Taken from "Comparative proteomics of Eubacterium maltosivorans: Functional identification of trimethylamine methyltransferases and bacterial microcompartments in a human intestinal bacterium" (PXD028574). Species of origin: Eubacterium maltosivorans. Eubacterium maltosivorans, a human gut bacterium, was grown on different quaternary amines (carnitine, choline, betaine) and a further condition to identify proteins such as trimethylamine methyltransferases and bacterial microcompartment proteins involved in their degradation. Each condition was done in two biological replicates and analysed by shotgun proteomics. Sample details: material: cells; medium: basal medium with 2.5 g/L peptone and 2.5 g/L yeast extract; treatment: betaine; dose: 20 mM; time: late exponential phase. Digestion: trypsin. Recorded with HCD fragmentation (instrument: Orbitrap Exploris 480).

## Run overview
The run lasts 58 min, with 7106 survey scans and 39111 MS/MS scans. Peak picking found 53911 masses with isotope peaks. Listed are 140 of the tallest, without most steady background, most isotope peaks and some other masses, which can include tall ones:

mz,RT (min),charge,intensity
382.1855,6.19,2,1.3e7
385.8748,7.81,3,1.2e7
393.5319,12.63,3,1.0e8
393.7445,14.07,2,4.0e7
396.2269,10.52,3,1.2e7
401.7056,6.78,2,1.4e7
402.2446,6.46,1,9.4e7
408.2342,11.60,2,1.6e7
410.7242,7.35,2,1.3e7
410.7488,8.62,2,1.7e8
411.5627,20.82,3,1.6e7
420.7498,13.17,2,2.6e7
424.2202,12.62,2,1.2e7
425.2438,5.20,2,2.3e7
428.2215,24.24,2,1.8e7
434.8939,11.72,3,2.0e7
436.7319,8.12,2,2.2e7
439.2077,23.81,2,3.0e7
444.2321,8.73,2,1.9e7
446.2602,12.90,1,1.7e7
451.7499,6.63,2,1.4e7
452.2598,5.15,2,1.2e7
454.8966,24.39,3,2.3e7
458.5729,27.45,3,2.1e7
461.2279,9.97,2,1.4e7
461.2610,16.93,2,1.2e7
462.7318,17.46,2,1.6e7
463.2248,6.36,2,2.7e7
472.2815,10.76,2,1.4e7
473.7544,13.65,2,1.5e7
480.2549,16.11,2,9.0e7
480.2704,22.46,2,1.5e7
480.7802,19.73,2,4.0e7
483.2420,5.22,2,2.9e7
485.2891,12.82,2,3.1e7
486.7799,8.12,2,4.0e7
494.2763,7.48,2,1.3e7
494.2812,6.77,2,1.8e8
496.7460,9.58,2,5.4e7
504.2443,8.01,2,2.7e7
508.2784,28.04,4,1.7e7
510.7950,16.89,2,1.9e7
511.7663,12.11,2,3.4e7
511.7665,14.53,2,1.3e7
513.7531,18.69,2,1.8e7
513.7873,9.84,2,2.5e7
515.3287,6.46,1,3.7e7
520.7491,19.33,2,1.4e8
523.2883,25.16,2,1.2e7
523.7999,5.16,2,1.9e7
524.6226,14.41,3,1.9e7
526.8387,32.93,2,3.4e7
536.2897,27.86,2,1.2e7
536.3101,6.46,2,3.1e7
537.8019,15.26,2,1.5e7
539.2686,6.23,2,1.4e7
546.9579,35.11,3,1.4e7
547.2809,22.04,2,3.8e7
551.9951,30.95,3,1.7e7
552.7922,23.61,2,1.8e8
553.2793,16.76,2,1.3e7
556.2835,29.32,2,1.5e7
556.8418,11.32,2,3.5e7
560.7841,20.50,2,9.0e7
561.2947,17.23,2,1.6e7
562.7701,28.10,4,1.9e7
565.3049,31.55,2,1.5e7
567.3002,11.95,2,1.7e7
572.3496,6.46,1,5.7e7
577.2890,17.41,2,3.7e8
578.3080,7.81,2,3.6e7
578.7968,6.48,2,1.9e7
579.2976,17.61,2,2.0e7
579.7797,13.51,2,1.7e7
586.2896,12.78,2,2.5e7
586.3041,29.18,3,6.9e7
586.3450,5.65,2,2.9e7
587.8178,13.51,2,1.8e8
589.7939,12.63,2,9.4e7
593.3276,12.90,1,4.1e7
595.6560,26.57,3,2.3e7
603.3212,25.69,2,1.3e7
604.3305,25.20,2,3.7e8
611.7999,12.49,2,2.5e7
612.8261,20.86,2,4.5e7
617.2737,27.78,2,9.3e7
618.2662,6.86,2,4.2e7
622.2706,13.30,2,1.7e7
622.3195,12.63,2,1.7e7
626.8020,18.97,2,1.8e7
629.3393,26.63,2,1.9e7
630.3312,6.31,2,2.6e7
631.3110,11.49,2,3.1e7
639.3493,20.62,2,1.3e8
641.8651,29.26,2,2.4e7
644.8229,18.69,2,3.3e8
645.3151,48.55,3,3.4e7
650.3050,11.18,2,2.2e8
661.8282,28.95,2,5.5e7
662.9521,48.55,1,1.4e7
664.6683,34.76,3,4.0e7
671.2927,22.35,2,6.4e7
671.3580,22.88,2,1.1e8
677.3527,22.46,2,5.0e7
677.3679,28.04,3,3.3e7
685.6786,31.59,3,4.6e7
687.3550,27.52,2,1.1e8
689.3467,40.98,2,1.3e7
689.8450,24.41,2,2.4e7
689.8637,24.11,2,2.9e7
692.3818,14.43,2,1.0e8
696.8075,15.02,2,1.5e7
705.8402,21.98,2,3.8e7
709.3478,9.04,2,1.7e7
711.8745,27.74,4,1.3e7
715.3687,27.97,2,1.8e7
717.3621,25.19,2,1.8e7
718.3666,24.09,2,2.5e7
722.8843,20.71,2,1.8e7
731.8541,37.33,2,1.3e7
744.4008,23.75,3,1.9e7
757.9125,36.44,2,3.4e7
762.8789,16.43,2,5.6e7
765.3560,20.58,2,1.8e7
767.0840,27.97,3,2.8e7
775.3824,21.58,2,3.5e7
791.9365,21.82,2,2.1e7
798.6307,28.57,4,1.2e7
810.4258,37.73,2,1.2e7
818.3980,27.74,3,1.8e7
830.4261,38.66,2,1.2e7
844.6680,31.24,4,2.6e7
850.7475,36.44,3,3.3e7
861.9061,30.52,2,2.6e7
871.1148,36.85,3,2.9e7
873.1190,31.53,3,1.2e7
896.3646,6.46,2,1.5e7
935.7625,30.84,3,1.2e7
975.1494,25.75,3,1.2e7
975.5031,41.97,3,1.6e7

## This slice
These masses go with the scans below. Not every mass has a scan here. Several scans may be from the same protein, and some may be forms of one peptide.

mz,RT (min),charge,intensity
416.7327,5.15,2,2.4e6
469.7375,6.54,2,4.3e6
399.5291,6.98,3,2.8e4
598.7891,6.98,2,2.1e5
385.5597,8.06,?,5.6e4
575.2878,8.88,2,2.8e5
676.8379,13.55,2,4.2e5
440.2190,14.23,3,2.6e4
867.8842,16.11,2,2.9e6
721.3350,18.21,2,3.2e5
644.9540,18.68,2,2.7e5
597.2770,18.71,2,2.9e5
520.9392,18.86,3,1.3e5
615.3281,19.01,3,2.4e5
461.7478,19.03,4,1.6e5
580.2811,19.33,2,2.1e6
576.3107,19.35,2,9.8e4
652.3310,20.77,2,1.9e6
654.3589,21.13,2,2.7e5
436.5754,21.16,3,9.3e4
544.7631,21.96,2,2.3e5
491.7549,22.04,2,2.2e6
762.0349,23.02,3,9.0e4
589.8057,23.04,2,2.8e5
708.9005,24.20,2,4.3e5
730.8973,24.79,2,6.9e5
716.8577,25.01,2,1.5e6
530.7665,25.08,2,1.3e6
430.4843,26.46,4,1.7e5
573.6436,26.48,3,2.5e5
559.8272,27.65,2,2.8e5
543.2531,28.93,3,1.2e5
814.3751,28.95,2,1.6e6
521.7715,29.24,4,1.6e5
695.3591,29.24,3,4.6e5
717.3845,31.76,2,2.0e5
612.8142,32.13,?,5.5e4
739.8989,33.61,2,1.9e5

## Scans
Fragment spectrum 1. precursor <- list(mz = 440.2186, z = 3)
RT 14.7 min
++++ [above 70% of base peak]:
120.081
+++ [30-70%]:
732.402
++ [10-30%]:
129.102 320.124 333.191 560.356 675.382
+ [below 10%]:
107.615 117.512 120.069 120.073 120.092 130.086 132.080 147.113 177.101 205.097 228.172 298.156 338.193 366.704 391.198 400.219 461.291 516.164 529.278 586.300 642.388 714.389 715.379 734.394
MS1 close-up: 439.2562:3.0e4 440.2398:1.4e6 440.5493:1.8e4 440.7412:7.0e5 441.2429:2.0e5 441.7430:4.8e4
Top hit: unknown

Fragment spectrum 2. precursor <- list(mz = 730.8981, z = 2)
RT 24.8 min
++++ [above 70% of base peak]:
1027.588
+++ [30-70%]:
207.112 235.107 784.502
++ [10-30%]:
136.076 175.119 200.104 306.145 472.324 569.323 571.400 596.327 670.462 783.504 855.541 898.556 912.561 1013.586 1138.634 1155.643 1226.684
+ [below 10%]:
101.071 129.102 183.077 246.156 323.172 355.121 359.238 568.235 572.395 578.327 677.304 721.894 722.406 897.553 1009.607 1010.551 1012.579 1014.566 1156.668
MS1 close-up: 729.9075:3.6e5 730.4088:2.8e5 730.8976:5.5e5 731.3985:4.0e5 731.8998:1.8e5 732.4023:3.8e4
Top hit: AYAQN(+0.98)GANVVLLAR
Confidence: almost certain
Source protein: 3-oxoacyl-ACP reductase (CPZ25_012155, A0A4P9C8Y0)
Annotation: 175.12 y1+ | 246.16 y2+ | 359.24 y3+ | 472.32 y4+ | 670.46 y6+ | 784.50 y7+ | 855.54 y8+ | 912.56 y9+ | 1027.59 y10+ | 1155.64 y11+ | 578.33 y11++ | 1226.68 y12+ | 235.11 b2+ | 306.15 b3+ | 207.11 a2+ | 721.89 p-H2O++ | 200.10 int(AQ) | 101.07 imm. Q | 136.08 imm. Y

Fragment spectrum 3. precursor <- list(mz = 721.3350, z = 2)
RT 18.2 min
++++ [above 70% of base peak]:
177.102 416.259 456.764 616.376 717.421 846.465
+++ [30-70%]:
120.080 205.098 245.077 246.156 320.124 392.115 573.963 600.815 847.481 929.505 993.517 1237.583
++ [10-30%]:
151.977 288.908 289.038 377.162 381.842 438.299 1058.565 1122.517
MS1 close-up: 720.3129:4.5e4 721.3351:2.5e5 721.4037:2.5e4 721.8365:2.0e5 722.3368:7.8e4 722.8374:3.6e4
Top hit: GFDEM(+15.99)ETTVGIAR
Confidence: almost certain
Source protein: Propanediol dehydratase large subunit PduC (pduC, A0A4P9C890)
Annotation: 246.16 y2+ | 416.26 y4+ | 616.38 y6+ | 717.42 y7+ | 846.47 y8+ | 993.52 y9+ | 1237.58 y11+ | 205.10 b2+ | 320.12 b3+ | 929.51 y9-CH4SO+ | 177.10 a2+ | 245.08 int(DE) | 392.12 int(DEM(+15.99)) | 120.08 imm. F

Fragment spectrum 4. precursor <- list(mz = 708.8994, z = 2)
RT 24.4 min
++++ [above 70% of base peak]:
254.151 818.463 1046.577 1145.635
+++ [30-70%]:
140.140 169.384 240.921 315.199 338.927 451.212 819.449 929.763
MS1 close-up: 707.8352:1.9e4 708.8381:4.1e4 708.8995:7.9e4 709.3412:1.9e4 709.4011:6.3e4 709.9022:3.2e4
Top hit: ATVVDITTSITPAK
Confidence: highly likely
Source protein: Propanediol dehydratase large subunit PduC (pduC, A0A4P9C890)
Annotation: 315.20 y3+ | 818.46 y8+ | 1046.58 y10+ | 1145.64 y11+ | 254.15 b3-H2O+

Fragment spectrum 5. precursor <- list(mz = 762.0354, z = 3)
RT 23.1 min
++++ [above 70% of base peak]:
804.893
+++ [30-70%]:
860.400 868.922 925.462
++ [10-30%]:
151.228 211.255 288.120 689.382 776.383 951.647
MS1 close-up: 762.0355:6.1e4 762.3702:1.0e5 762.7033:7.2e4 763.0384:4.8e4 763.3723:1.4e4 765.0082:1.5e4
Top hit: SEAFLQGYSAQC(+71.04)PMSRPGKR
Confidence: less likely
Source protein: 3-oxoacyl-ACP reductase (CPZ25_012155, A0A4P9C8Y0), if the peptide is right
Annotation: 776.38 y13++ | 804.89 y14++ | 868.92 y15++ | 925.46 y16++ | 288.12 b3+

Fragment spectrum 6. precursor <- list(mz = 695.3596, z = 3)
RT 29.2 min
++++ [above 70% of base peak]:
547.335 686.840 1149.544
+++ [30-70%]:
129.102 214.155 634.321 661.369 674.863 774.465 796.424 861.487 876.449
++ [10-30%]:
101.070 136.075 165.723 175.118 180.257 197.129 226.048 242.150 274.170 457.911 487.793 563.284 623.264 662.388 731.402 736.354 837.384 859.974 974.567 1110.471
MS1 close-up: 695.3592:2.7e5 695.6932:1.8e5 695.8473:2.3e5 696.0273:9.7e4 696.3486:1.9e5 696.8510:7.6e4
Top hit: SDYKEITTGDLSLNPFKR
Confidence: almost certain
Source protein: Flavin reductase (CPZ25_000360, A0A4P9CCW3)
Annotation: 175.12 y1+ | 547.34 y4+ | 274.17 y4++ | 661.37 y5+ | 774.47 y6+ | 861.49 y7+ | 974.57 y8+ | 487.79 y8++ | 674.86 y12++ | 731.40 y13++ | 859.97 y15++ | 623.26 b5+ | 736.35 b6+ | 837.38 b7+ | 136.08 imm. Y

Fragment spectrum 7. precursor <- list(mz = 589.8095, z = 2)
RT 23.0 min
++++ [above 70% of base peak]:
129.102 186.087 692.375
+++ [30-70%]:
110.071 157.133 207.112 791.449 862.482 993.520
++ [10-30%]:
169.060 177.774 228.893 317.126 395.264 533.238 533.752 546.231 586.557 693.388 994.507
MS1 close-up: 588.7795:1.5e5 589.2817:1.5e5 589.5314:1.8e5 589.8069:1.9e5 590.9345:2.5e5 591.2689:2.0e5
Top hit: GQMAVTALTMR
Confidence: highly likely
Source protein: Gfo/Idh/MocA family oxidoreductase (CPZ25_003005, A0A4P9C6W1)
Annotation: 692.38 y6+ | 791.45 y7+ | 862.48 y8+ | 993.52 y9+ | 186.09 b2+ | 317.13 b3+ | 169.06 b2-NH3+

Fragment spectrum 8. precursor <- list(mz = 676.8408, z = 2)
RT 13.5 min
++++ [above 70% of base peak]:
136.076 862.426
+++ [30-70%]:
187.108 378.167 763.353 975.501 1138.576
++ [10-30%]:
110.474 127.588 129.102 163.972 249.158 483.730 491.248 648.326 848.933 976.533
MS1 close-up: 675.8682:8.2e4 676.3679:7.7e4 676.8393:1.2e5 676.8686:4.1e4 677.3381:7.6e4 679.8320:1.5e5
Top hit: DVYIVDTDERK
Confidence: almost certain
Source protein: FAD-binding oxidoreductase (CPZ25_002245, A0A4P9C684)
Annotation: 648.33 y5+ | 763.35 y6+ | 862.43 y7+ | 975.50 y8+ | 1138.58 y9+ | 378.17 b3+ | 491.25 b4+ | 129.10 y1-H2O+ | 187.11 a2+ | 136.08 imm. Y

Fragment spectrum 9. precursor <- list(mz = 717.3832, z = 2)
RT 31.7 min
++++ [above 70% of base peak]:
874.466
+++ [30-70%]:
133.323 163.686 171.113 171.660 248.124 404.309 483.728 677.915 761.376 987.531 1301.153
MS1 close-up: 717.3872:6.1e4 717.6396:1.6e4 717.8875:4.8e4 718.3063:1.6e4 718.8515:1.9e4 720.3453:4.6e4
Top hit: AVEFILERVETQ
Confidence: highly likely
Source protein: ATPase (CPZ25_003350, A0A4P9C534)
Annotation: 248.12 y2+ | 761.38 y6+ | 874.47 y7+ | 987.53 y8+ | 171.11 b2+

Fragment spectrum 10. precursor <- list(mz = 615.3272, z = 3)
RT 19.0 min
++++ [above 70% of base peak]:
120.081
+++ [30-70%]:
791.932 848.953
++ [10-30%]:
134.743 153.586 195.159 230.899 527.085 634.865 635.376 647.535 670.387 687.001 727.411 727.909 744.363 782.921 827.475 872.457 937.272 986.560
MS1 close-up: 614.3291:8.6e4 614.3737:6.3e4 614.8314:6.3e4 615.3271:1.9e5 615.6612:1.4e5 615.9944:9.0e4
Top hit: FDQNAAVLIKDDKNPR
Confidence: highly likely
Source protein: Large ribosomal subunit protein uL14 (rplN, A0A4P9C879)
Annotation: 744.36 y6+ | 872.46 y7+ | 634.87 y11++ | 670.39 y12++ | 727.41 y13++ | 848.95 y15++ | 782.92 y14-NH3++ | 120.08 imm. F | 727.91 y13++ isotope

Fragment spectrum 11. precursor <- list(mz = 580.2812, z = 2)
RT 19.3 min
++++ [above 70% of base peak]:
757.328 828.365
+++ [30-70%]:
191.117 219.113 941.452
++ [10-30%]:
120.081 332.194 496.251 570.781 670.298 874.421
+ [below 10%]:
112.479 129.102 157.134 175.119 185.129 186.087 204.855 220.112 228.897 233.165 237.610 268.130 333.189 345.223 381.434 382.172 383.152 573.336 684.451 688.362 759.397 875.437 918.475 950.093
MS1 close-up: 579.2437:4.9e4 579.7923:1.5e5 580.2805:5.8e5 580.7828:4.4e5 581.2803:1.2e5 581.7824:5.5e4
Top hit: AFLASC(+71.04)YASR
Confidence: highly likely
Source protein: Propanediol dehydratase large subunit PduC (pduC, A0A4P9C890)
Annotation: 175.12 y1+ | 333.19 y3+ | 496.25 y4+ | 670.30 y5+ | 757.33 y6+ | 828.37 y7+ | 941.45 y8+ | 219.11 b2+ | 332.19 b3+ | 191.12 a2+ | 157.13 int(LA-CO) | 185.13 int(LA) | 120.08 imm. F

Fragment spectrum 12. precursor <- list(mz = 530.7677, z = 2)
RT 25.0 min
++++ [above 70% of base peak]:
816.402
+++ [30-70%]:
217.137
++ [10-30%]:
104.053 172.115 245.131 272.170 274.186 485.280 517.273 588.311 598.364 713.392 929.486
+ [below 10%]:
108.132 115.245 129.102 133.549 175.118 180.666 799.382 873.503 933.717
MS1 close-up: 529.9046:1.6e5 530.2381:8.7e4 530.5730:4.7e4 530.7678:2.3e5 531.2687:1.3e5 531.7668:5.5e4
Top hit: MLCDINVPR
Confidence: almost certain
Source protein: Propanediol dehydratase large subunit PduC (pduC, A0A4P9C890)
Annotation: 175.12 y1+ | 272.17 y2+ | 485.28 y4+ | 598.36 y5+ | 713.39 y6+ | 816.40 y7+ | 929.49 y8+ | 245.13 b2+ | 799.38 y7-NH3+ | 217.14 a2+ | 104.05 imm. M

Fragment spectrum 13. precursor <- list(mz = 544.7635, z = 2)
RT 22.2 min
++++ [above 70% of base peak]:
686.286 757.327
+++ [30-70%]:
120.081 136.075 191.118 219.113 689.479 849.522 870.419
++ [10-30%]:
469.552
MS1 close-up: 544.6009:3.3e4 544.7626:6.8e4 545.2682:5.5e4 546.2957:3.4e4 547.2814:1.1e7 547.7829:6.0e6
Against scan 11, the neutral mass is about 71.04 Da lighter. Shared peaks include scan 11's b2+. Moved by the same mass: that scan's y6+ to 686.29, y7+ to 757.33, y8+ to 870.42.
Top hit: AFLASCYASR
Confidence: highly likely
Source protein: Propanediol dehydratase large subunit PduC (pduC, A0A4P9C890)
Annotation: 686.29 y6+ | 757.33 y7+ | 870.42 y8+ | 219.11 b2+ | 191.12 a2+ | 120.08 imm. F | 136.08 imm. Y

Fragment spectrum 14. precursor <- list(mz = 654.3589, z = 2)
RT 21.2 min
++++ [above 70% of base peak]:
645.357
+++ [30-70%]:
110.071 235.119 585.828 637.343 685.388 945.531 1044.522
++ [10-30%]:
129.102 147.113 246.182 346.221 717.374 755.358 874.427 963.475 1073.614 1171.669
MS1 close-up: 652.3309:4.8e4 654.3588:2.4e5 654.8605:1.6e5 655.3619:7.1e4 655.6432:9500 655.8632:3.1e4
Top hit: HPQFIGPDAVVK
Confidence: almost certain
Source protein: Glucose-1-phosphate adenylyltransferase (glgC, A0A4P9C7X1)
Annotation: 147.11 y1+ | 246.18 y2+ | 685.39 y7+ | 945.53 y9+ | 1073.61 y10+ | 585.83 y11++ | 235.12 b2+ | 963.48 b9+ | 129.10 y1-H2O+ | 874.43 b8-H2O+ | 1044.52 b10-H2O+ | 645.36 p-H2O++ | 110.07 imm. H

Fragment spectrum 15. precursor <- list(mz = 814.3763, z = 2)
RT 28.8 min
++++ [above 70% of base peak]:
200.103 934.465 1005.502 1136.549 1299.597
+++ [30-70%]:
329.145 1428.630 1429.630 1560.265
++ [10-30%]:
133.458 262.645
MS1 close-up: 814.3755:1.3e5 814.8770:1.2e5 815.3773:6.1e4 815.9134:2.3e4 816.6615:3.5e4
Top hit: AQEYMAMDSLEIAR
Confidence: highly likely
Source protein: Propanediol dehydratase large subunit PduC (pduC, A0A4P9C890)
Annotation: 934.47 y8+ | 1005.50 y9+ | 1136.55 y10+ | 1299.60 y11+ | 200.10 b2+ | 329.15 b3+

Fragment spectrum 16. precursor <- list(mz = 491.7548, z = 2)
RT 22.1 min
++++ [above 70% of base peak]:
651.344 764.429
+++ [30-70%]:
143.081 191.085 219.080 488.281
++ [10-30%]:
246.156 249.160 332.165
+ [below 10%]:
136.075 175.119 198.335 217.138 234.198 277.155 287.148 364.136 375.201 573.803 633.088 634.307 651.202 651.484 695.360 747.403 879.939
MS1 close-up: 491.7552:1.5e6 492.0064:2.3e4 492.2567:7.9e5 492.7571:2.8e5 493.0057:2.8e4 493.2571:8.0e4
Top hit: SMLYLEAR
Confidence: almost certain
Source protein: Propanediol dehydratase large subunit PduC (pduC, A0A4P9C890)
Annotation: 175.12 y1+ | 246.16 y2+ | 375.20 y3+ | 488.28 y4+ | 651.34 y5+ | 764.43 y6+ | 219.08 b2+ | 332.17 b3+ | 747.40 y6-NH3+ | 191.09 a2+ | 249.16 int(LY-CO) | 277.16 int(LY) | 136.08 imm. Y

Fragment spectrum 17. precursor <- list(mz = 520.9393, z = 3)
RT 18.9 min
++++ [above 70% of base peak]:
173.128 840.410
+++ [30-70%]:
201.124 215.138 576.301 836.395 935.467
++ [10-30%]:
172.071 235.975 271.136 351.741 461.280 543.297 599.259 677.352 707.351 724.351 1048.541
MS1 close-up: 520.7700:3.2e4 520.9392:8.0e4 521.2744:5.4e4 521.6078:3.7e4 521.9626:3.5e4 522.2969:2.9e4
Top hit: IENGVIVEMDGKTR
Confidence: almost certain
Source protein: Propanediol dehydratase large subunit PduC (pduC, A0A4P9C890)
Annotation: 461.28 y4+ | 576.30 y5+ | 707.35 y6+ | 836.40 y7+ | 935.47 y8+ | 1048.54 y9+ | 724.35 y13++ | 215.14 a2+

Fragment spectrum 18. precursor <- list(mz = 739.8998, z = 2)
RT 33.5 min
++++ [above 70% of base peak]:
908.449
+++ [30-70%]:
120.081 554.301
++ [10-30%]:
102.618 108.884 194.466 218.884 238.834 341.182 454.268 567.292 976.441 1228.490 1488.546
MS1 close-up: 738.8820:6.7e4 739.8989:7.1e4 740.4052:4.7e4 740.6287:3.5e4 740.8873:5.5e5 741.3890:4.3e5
Top hit: SGLTLVPDAAPYFK
Confidence: about even
Source protein: Flavin reductase (CPZ25_000360, A0A4P9CCW3), if the peptide is right
Annotation: 554.30 y4+ | 908.45 y8+ | 341.18 b4-H2O+ | 454.27 b5-H2O+ | 120.08 imm. F

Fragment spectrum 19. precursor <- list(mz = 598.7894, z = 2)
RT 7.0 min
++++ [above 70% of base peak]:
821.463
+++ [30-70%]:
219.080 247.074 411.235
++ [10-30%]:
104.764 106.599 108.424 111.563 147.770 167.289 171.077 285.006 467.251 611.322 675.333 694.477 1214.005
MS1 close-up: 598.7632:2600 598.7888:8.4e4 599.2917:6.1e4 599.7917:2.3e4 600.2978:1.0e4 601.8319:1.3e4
Top hit: DMEPIQHAQK
Confidence: highly likely
Source protein: Gamma-glutamyl-gamma-aminobutyrate hydrolase family protein (CPZ25_006850, A0A4P9C6U4)
Annotation: 611.32 y5+ | 821.46 y7+ | 411.24 y7++ | 247.07 b2+ | 467.25 y8-NH3++ | 219.08 a2+

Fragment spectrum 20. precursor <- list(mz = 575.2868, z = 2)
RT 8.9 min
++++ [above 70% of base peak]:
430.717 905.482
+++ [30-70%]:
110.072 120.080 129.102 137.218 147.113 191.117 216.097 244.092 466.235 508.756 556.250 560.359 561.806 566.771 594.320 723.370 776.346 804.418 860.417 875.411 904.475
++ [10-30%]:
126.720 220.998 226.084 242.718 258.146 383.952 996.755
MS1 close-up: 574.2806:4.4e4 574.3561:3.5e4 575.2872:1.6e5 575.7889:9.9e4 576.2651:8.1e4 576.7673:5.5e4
Top hit: AFAHEYGVQK
Confidence: almost certain
Source protein: Gfo/Idh/MocA family oxidoreductase (CPZ25_003005, A0A4P9C6W1)
Annotation: 147.11 y1+ | 594.32 y5+ | 723.37 y6+ | 860.42 y7+ | 430.72 y7++ | 466.24 y8++ | 556.25 b5+ | 776.35 b7+ | 875.41 b8+ | 129.10 y1-H2O+ | 258.15 y2-NH3+ | 191.12 a2+ | 566.77 p-NH3++ | 110.07 imm. H | 120.08 imm. F

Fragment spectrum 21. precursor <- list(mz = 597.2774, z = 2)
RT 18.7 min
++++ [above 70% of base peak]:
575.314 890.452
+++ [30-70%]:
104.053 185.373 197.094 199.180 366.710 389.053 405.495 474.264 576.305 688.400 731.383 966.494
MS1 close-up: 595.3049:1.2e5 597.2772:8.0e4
Top hit: GDMDSITIGER
Confidence: highly likely
Source protein: Gamma carbonic anhydrase family protein (CPZ25_015225, A0A4P9CD02)
Annotation: 474.26 y4+ | 575.31 y5+ | 688.40 y6+ | 890.45 y8+ | 104.05 imm. M

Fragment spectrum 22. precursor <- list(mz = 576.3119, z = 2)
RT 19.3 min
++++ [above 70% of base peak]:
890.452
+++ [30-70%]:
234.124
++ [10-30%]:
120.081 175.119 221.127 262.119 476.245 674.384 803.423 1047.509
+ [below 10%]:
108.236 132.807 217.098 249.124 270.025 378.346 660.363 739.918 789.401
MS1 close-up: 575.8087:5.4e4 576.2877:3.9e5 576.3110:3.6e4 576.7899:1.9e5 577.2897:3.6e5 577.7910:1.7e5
Top hit: no reliable match

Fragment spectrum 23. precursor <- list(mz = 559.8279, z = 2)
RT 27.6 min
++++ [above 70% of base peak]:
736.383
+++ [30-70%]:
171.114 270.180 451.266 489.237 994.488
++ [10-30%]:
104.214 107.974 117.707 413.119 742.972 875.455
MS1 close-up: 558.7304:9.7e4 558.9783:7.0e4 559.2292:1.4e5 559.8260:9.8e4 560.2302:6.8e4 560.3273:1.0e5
Top hit: IGVLPLYDTK
Confidence: highly likely
Source protein: Gamma-glutamyl-gamma-aminobutyrate hydrolase family protein (CPZ25_006850, A0A4P9C6U4)
Annotation: 736.38 y6+ | 171.11 b2+ | 270.18 b3+ | 489.24 int(PLYD)

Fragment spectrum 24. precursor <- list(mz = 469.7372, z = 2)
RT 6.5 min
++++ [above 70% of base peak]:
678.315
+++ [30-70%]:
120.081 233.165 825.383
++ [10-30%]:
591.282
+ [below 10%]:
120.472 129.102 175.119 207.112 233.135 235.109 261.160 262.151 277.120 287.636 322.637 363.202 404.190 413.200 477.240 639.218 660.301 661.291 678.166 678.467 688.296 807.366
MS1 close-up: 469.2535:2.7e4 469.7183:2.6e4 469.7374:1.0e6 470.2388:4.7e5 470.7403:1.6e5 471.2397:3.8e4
Top hit: IFSNNTSR
Confidence: almost certain
Source protein: Glucose-1-phosphate adenylyltransferase (glgC, A0A4P9C7X1)
Annotation: 175.12 y1+ | 262.15 y2+ | 363.20 y3+ | 477.24 y4+ | 591.28 y5+ | 678.32 y6+ | 825.38 y7+ | 413.20 y7++ | 261.16 b2+ | 287.64 y5-NH3++ | 661.29 y6-NH3+ | 807.37 y7-H2O+ | 404.19 y7-H2O++ | 660.30 b6-NH3+ | 233.17 a2+ | 207.11 int(FS-CO) | 235.11 int(FS) | 120.08 imm. F

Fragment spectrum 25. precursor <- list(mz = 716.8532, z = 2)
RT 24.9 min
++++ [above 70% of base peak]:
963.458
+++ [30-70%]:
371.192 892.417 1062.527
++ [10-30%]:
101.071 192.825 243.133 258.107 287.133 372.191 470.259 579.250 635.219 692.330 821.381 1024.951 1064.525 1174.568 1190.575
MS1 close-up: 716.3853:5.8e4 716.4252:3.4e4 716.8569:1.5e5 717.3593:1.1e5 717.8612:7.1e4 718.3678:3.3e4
Top hit: LEQVAAEISGMER
Confidence: highly likely
Source protein: 3-oxoacyl-ACP reductase (CPZ25_012155, A0A4P9C8Y0)
Annotation: 579.25 y5+ | 692.33 y6+ | 821.38 y7+ | 892.42 y8+ | 963.46 y9+ | 1062.53 y10+ | 1190.58 y11+ | 243.13 b2+ | 371.19 b3+ | 470.26 b4+ | 287.13 y2-NH3+ | 258.11 int(EQ) | 101.07 imm. Q

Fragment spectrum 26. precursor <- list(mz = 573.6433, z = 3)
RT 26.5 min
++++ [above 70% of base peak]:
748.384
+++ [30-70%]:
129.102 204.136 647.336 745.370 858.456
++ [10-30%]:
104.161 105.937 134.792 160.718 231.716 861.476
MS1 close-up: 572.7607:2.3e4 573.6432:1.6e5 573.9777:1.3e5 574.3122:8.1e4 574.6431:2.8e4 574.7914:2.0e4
Top hit: IAKDWMLITAEKDGK
Confidence: highly likely
Source protein: Flavin reductase (CPZ25_000360, A0A4P9CCW3)
Annotation: 204.14 y2+ | 647.34 y6+ | 748.38 y7+ | 861.48 y8+ | 745.37 b6+ | 858.46 b7+ | 129.10 y1-H2O+

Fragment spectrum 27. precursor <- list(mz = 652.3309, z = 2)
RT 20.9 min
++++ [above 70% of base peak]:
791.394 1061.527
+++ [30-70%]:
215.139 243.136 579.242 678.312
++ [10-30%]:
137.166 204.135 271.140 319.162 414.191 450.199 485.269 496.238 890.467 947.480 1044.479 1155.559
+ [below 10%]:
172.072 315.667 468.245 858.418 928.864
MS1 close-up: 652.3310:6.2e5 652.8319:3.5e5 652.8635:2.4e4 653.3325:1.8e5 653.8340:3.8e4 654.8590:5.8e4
Against scan 17, the neutral mass is about 257.15 Da lighter. Moved by the same mass: that scan's y4+ to 204.14 (y2+ here), y5+ to 319.16 (y3+ here), y6+ to 450.20 (y4+ here), y7+ to 579.24 (y5+ here), y8+ to 678.31 (y6+ here).
Top hit: IENGVIVEMDGK
Confidence: almost certain
Source protein: Propanediol dehydratase large subunit PduC (pduC, A0A4P9C890)
Annotation: 204.14 y2+ | 319.16 y3+ | 450.20 y4+ | 579.24 y5+ | 678.31 y6+ | 791.39 y7+ | 890.47 y8+ | 947.48 y9+ | 1061.53 y10+ | 243.14 b2+ | 414.19 b4+ | 496.24 b5-NH3+ | 215.14 a2+ | 172.07 int(NG) | 271.14 int(NGV)

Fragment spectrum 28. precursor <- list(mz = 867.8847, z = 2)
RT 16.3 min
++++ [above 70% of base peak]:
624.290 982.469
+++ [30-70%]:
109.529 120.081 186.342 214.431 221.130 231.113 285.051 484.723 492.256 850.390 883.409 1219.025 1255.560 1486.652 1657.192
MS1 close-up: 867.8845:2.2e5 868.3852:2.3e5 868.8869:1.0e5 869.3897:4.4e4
Top hit: FTSGSGSEVQMGYAEGK
Confidence: highly likely
Source protein: Propanediol dehydratase large subunit PduC (pduC, A0A4P9C890)
Annotation: 624.29 y6+ | 883.41 y8+ | 982.47 y9+ | 1255.56 y12+ | 1486.65 y15+ | 231.11 b2-H2O+ | 221.13 a2+ | 120.08 imm. F

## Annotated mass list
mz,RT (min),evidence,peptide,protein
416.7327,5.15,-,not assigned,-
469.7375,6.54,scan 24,IFSNNTSR,glgC
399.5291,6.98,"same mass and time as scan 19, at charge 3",DMEPIQHAQK,Gamma-glutamyl-gamma-aminobutyrate hydrolase family protein (A0A4P9C6U4)
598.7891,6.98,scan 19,DMEPIQHAQK,Gamma-glutamyl-gamma-aminobutyrate hydrolase family protein (A0A4P9C6U4)
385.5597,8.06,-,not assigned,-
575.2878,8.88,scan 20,AFAHEYGVQK,Gfo/Idh/MocA family oxidoreductase (A0A4P9C6W1)
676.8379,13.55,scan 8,DVYIVDTDERK,FAD-binding oxidoreductase (A0A4P9C684)
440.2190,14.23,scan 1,not assigned,-
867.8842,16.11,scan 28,FTSGSGSEVQMGYAEGK,pduC
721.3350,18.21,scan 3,GFDEM(+15.99)ETTVGIAR,pduC
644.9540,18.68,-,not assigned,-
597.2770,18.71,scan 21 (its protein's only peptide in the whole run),GDMDSITIGER,Gamma carbonic anhydrase family protein (A0A4P9CD02) (rests on one peptide)
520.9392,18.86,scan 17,IENGVIVEMDGKTR,pduC
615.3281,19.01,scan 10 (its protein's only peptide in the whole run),FDQNAAVLIKDDKNPR,rplN (rests on one peptide)
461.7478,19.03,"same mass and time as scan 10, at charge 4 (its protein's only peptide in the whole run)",FDQNAAVLIKDDKNPR,rplN (rests on one peptide)
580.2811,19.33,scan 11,AFLASC(+71.04)YASR,pduC
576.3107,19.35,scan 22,not assigned,-
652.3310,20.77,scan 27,IENGVIVEMDGK,pduC
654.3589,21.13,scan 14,HPQFIGPDAVVK,glgC
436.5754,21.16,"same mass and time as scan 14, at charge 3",HPQFIGPDAVVK,glgC
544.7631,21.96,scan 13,AFLASCYASR,pduC
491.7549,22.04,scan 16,SMLYLEAR,pduC
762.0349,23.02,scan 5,SEAFLQGYSAQC(+71.04)PMSRPGKR (only a guess),"3-oxoacyl-ACP reductase (A0A4P9C8Y0), if the peptide is right"
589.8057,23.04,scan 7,GQMAVTALTMR,Gfo/Idh/MocA family oxidoreductase (A0A4P9C6W1)
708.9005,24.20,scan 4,ATVVDITTSITPAK,pduC
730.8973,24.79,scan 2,AYAQN(+0.98)GANVVLLAR,3-oxoacyl-ACP reductase (A0A4P9C8Y0)
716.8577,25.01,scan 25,LEQVAAEISGMER,3-oxoacyl-ACP reductase (A0A4P9C8Y0)
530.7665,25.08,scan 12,MLCDINVPR,pduC
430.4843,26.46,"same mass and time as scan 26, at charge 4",IAKDWMLITAEKDGK,Flavin reductase (A0A4P9CCW3)
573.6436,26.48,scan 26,IAKDWMLITAEKDGK,Flavin reductase (A0A4P9CCW3)
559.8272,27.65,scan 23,IGVLPLYDTK,Gamma-glutamyl-gamma-aminobutyrate hydrolase family protein (A0A4P9C6U4)
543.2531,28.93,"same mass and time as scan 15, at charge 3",AQEYMAMDSLEIAR,pduC
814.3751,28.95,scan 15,AQEYMAMDSLEIAR,pduC
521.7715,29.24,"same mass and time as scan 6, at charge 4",SDYKEITTGDLSLNPFKR,Flavin reductase (A0A4P9CCW3)
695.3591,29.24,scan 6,SDYKEITTGDLSLNPFKR,Flavin reductase (A0A4P9CCW3)
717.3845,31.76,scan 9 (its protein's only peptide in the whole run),AVEFILERVETQ,ATPase (A0A4P9C534) (rests on one peptide)
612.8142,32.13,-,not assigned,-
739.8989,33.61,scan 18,SGLTLVPDAAPYFK (uncertain),"Flavin reductase (A0A4P9CCW3), if the peptide is right"

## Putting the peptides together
- Scans 2 and 25: 2 peptides of 3-oxoacyl-ACP reductase (CPZ25_012155, A0A4P9C8Y0). These scans cover residues 25-38 and 43-55 of its 255 residues. Scan 5 may belong here too.
- Scans 3, 4, 11, 12, 13, 15, 16, 17, 27 and 28: 9 peptides of Propanediol dehydratase large subunit PduC (pduC, A0A4P9C890). These scans cover residues 43-56, 76-112, 165-177, 243-252 and 258-282 of its 552 residues.
- Scans 6 and 26: 2 peptides of Flavin reductase (CPZ25_000360, A0A4P9CCW3). These scans cover residues 2-34 of its 168 residues. Scan 18 may belong here too.
- Scans 7 and 20: 2 peptides of Gfo/Idh/MocA family oxidoreductase (CPZ25_003005, A0A4P9C6W1). These scans cover residues 42-51 and 220-230 of its 323 residues.
- Scans 14 and 24: 2 peptides of Glucose-1-phosphate adenylyltransferase (glgC, A0A4P9C7X1). These scans cover residues 274-293 of its 374 residues.
- Scans 19 and 23: 2 peptides of Gamma-glutamyl-gamma-aminobutyrate hydrolase family protein (CPZ25_006850, A0A4P9C6U4). These scans cover residues 7-16 and 137-146 of its 244 residues.